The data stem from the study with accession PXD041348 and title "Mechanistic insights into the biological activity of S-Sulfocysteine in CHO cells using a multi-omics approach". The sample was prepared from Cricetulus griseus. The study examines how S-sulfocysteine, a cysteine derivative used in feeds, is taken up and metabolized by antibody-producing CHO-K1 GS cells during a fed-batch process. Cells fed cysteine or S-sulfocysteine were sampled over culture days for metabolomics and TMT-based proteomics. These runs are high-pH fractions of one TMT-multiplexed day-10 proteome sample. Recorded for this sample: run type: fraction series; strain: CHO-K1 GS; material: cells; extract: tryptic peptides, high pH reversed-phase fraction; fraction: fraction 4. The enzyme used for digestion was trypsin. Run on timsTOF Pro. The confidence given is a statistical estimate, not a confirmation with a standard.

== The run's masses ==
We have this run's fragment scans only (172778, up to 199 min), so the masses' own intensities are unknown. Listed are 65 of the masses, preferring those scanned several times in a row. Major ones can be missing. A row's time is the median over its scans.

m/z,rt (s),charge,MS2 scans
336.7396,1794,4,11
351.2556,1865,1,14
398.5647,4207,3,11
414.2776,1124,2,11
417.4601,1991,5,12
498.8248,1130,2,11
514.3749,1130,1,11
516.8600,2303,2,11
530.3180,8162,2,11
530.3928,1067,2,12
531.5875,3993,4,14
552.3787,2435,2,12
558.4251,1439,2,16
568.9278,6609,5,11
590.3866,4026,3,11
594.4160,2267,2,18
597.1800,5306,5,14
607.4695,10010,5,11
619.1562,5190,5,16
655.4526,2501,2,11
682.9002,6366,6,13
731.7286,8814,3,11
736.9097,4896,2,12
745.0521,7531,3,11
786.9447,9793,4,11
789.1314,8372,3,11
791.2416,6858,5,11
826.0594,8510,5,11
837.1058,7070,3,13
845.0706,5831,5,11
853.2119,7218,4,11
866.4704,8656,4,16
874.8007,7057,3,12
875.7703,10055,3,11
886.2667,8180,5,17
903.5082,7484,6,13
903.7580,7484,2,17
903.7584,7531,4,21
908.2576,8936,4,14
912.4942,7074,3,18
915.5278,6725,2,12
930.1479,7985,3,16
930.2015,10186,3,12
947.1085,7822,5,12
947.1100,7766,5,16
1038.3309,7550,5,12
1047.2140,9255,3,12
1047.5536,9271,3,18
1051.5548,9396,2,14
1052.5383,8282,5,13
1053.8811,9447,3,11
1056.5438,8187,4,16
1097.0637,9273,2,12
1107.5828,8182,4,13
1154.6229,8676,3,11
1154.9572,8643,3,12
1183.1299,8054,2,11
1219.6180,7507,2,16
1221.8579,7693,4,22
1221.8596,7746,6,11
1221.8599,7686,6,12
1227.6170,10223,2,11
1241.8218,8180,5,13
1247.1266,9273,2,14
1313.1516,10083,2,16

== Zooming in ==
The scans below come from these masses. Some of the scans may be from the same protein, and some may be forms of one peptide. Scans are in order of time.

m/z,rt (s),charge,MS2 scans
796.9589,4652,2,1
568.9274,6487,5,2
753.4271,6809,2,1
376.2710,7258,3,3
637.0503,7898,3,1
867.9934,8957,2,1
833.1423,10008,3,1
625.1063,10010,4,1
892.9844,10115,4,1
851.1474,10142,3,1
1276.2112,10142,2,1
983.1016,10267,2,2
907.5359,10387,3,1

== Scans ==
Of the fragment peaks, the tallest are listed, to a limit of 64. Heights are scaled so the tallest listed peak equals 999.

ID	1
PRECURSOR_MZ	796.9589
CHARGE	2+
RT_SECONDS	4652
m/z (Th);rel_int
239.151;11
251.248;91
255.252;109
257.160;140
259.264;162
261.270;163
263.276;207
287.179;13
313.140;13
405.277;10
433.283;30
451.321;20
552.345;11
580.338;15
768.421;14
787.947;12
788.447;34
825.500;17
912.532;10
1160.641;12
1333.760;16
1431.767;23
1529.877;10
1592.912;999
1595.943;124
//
Labelled peaks: 1592.912 prec; 788.447 prec-NH3²⁺; 451.321 y1; 825.500 y5; 580.338 b2; 768.421 b4; 1160.641 y8; 552.345 a2; 405.277 a1; 912.532 y6
Interpretation: [TMTpro]-QFTSSSSIK[TMTpro], 0.90

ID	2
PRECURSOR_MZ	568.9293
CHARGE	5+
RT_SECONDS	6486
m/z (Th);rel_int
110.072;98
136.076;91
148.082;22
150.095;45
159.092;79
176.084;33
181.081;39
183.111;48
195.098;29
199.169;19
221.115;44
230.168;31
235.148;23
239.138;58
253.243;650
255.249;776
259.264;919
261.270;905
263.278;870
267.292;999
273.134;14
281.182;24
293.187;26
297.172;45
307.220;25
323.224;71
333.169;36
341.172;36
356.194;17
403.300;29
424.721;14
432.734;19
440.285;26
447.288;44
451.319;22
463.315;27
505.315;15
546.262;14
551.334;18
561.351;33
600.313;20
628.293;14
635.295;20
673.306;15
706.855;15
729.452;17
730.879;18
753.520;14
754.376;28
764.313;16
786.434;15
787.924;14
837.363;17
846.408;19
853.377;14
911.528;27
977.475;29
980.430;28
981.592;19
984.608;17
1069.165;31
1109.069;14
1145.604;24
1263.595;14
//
Labelled peaks: -
Interpretation: not identified

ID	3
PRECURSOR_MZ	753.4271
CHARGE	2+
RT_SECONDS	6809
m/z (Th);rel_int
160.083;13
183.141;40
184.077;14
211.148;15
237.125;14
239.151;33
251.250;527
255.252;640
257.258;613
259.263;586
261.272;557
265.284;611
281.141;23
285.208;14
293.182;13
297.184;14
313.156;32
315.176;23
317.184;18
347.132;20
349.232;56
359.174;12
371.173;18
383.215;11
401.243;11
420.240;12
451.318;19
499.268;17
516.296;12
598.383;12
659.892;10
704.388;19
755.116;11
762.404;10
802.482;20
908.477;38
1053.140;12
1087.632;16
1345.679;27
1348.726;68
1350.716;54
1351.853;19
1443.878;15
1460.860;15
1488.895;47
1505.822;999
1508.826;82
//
Labelled peaks: 908.477 b6; 802.482 y4; 451.318 y1; 704.388 b4; 598.383 y2; 420.240 b1
Interpretation: [TMTpro]-DLGNGFFK[TMTpro], 0.90

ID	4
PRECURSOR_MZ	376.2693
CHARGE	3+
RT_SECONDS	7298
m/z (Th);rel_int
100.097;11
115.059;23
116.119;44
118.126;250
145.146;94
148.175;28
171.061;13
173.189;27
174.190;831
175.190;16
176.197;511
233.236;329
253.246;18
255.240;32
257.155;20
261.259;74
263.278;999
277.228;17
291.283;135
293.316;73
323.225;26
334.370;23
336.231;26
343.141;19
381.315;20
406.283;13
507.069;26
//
Labelled peaks: -
Interpretation: no peptide assigned

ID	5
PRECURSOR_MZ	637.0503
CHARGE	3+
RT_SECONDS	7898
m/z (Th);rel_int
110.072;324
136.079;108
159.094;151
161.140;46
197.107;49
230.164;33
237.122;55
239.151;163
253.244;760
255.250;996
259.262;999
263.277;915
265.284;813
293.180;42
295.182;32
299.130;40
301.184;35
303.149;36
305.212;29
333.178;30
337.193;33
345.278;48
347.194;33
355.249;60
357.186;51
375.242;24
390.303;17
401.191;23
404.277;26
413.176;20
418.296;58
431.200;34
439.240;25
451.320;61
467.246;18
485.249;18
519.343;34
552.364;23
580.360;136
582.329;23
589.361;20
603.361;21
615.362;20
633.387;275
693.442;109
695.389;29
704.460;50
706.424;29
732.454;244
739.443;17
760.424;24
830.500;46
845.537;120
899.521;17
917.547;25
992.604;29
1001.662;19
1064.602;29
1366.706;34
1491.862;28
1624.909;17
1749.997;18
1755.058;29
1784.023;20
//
Labelled peaks: 110.072 imm. H; 633.387 b3; 732.454 b4; 580.360 y2; 845.537 b5; 693.442 y3; 451.320 y1; 418.296 b1; 704.460 a4; 830.500 y4; 519.343 b2; 992.604 b6; 1064.602 y6; 305.212 intact tag; 485.249 internal LFSH; 390.303 a1; 899.521 y5-H2O
Interpretation: [TMTpro]-ITNVLFSHLEK[TMTpro], 0.99

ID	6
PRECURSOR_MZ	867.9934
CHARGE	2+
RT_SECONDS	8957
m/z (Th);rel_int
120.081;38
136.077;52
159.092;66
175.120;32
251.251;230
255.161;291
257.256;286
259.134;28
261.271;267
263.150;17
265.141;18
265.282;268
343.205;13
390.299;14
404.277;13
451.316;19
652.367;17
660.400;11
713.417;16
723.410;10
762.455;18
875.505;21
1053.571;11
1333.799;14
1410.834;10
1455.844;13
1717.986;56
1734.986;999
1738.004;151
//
Labelled peaks: 1734.986 prec; 159.092 imm. W; 136.077 imm. Y; 175.120 y1; 390.299 a1; 660.400 b3
Interpretation: [TMTpro]-LNQVELPYWLR, 0.40

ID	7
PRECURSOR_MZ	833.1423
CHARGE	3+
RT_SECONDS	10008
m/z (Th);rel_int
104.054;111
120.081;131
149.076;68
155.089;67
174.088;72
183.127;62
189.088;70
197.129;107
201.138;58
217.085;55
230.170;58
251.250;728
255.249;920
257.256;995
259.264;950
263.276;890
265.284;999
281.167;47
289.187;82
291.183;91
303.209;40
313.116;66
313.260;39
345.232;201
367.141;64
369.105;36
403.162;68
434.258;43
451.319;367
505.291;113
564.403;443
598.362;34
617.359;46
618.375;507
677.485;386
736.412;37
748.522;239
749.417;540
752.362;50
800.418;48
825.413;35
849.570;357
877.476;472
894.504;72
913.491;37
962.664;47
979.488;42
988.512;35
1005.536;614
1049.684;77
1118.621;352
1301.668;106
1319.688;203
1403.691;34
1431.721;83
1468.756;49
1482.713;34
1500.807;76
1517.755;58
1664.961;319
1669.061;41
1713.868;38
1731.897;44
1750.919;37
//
Labelled peaks: 1005.536 b6; 749.417 b4; 618.375 b3; 877.476 b5; 564.403 y2; 677.485 y3; 451.319 y1; 849.570 y5; 1118.621 b7; 748.522 y4; 1319.688 b9; 505.291 b2; 104.054 imm. M; 1301.668 b9-H2O; 1431.721 b10-NH3; 1049.684 y7; 1517.755 b11-H2O; 962.664 y6; 1731.897 b13-H2O; 434.258 b1; 988.512 b6-NH3
Interpretation: [TMTpro]-EALMQQLNSESLTALLK[TMTpro], 0.99

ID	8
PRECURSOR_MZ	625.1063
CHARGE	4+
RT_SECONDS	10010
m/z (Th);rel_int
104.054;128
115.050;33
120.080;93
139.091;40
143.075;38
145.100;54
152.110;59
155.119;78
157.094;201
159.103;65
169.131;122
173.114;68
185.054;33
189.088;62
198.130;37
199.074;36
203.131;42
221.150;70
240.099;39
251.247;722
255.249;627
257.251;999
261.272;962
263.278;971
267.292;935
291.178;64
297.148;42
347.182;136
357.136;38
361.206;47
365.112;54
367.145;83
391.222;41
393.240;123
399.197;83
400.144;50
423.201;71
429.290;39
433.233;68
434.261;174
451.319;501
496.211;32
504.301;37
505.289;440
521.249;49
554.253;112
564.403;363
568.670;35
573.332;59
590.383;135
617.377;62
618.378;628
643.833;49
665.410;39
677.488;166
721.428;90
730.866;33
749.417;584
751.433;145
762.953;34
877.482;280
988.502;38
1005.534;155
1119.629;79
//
Same neutral mass as scan 7, in a different charge state and at about the same time. The peaks in common include that scan's b2, b3, b4, b5, b6, y1, y2 and y3.
Labelled peaks: 618.378 b3; 749.417 b4; 451.319 y1; 505.289 b2; 564.403 y2; 877.482 b5; 434.261 b1; 677.488 y3; 1005.534 b6; 590.383 a3; 104.054 imm. M; 988.502 b6-NH3
Interpretation: [TMTpro]-EALMQQLNSESLTALLK[TMTpro], 0.99

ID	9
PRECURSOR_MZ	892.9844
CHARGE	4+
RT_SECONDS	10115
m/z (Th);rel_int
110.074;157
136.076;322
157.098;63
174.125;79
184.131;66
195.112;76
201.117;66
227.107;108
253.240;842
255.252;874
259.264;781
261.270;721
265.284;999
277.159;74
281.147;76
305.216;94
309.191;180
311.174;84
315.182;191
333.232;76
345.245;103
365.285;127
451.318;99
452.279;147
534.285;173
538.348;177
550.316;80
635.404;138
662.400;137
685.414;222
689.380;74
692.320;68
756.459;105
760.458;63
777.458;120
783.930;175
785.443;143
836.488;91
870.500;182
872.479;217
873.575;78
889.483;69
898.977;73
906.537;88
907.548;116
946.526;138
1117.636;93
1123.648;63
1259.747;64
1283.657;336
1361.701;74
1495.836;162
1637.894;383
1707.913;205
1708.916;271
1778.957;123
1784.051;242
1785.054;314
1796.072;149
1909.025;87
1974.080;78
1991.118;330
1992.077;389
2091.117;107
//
Labelled peaks: 1992.077 b18-H2O; 1637.894 b14; 136.076 imm. Y; 1708.916 b15; 685.414 y3; 870.500 y5; 538.348 y2; 783.930 b13²⁺; 1495.836 b12; 110.074 imm. H; 946.526 b17-NH3²⁺; 662.400 b10²⁺; 1778.957 b16-NH3; 2091.117 b19-H2O; 756.459 y4; 451.318 y1; 305.216 intact tag; 1909.025 b17; 873.575 b6; 889.483 b16-H2O²⁺
Interpretation: [TMTpro]-ILASALAQHNGDAAASLTVAEQYVNAFSK[TMTpro], 0.90

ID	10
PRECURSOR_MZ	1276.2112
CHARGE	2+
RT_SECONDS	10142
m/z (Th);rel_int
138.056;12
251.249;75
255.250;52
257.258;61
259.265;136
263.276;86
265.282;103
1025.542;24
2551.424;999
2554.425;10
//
Labelled peaks: 2551.424 prec; 1025.542 b6
Interpretation: [TMTpro]-TYLDVEPITGFTLQFAK[TMTpro], 0.60

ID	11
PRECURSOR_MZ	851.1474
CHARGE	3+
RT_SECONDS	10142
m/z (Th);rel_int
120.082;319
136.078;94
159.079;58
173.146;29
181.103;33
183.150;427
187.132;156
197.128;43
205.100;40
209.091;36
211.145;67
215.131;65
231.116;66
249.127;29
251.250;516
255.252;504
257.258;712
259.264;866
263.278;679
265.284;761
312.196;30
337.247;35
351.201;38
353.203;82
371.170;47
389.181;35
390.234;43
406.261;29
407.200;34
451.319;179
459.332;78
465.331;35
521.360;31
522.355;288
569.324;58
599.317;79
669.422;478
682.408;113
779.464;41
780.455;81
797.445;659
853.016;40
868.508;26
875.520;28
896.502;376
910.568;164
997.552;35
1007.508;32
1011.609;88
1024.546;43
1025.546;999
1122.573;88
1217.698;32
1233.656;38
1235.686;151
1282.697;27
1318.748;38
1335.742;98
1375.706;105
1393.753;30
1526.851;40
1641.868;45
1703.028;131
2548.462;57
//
Labelled peaks: 1025.546 b6; 669.422 y3; 896.502 b5; 120.082 imm. F; 522.355 y2; 451.319 y1; 910.568 y5; 1235.686 b8; 682.408 b3; 136.078 imm. Y; 1011.609 y6; 780.455 y4-NH3; 569.324 b2; 1641.868 b12; 997.552 a6; 1393.753 b10; 406.261 b1; 868.508 a5
Interpretation: [TMTpro]-TYLDVEPITGFTLQFAK[TMTpro], 0.99

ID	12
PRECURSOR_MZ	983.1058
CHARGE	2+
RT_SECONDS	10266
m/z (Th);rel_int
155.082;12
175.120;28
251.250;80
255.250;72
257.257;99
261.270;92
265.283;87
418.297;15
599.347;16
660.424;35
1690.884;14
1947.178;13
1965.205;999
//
Labelled peaks: 1965.205 prec; 660.424 b3; 175.120 y1; 599.347 y5; 418.297 b1
Interpretation: [TMTpro]-ILEPGLNVLIPVLDR, 0.90

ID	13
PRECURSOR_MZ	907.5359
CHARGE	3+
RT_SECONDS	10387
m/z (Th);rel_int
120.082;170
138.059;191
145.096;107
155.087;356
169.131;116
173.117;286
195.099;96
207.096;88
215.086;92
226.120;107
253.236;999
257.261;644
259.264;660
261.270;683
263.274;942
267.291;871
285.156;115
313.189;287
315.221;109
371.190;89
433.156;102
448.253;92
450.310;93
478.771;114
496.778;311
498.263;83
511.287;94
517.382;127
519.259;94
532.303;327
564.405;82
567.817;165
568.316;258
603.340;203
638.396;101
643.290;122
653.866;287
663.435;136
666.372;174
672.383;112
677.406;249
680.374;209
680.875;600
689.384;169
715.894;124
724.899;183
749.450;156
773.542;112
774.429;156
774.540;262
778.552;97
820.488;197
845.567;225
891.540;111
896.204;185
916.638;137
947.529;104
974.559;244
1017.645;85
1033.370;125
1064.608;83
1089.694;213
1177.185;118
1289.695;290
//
Labelled peaks: 774.540 y4; 974.559 b7-H2O; 845.567 y5; 774.429 b5-H2O; 663.435 y11-H2O²⁺; 1017.645 y7; 564.405 y2
Interpretation: [TMTpro]-IDSATTVAAATAAAIATAAPLIK[TMTpro], 0.60

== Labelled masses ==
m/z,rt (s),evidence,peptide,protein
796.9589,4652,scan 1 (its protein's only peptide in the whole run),[TMTpro]-QFTSSSSIK[TMTpro],Krt17 (or a close relative) (rests on one peptide)
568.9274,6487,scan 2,not assigned,-
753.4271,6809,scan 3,[TMTpro]-DLGNGFFK[TMTpro],Rpap3
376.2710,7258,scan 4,not assigned,-
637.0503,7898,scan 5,[TMTpro]-ITNVLFSHLEK[TMTpro],Rpap3
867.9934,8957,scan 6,[TMTpro]-LNQVELPYWLR (only a guess),"Pisd, if the peptide is right"
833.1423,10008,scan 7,[TMTpro]-EALMQQLNSESLTALLK[TMTpro],Pex3
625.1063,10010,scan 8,[TMTpro]-EALMQQLNSESLTALLK[TMTpro],Pex3
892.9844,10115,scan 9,[TMTpro]-ILASALAQHNGDAAASLTVAEQYVNAFSK[TMTpro],Stoml2
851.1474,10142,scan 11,[TMTpro]-TYLDVEPITGFTLQFAK[TMTpro],Cd36
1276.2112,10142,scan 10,[TMTpro]-TYLDVEPITGFTLQFAK[TMTpro] (uncertain),"Cd36, if the peptide is right"
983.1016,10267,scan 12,[TMTpro]-ILEPGLNVLIPVLDR,Stoml2
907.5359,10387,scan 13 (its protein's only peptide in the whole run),[TMTpro]-IDSATTVAAATAAAIATAAPLIK[TMTpro] (uncertain),"Protein TALPID3 isoform X6 (A0A9J7G3V9), if the peptide is right (rests on one peptide)"

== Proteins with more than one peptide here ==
- Scans 3 and 5: 2 peptides of RNA polymerase II-associated protein 3 (Rpap3, A0A061IKA8). These scans cover residues 287-294 and 634-644 of its 661 residues.
- Scans 9 and 12: 2 peptides of Stomatin-like protein 2, mitochondrial (Stoml2, A0A9J7FG60). These scans cover residues 58-72 and 260-288 of its 353 residues.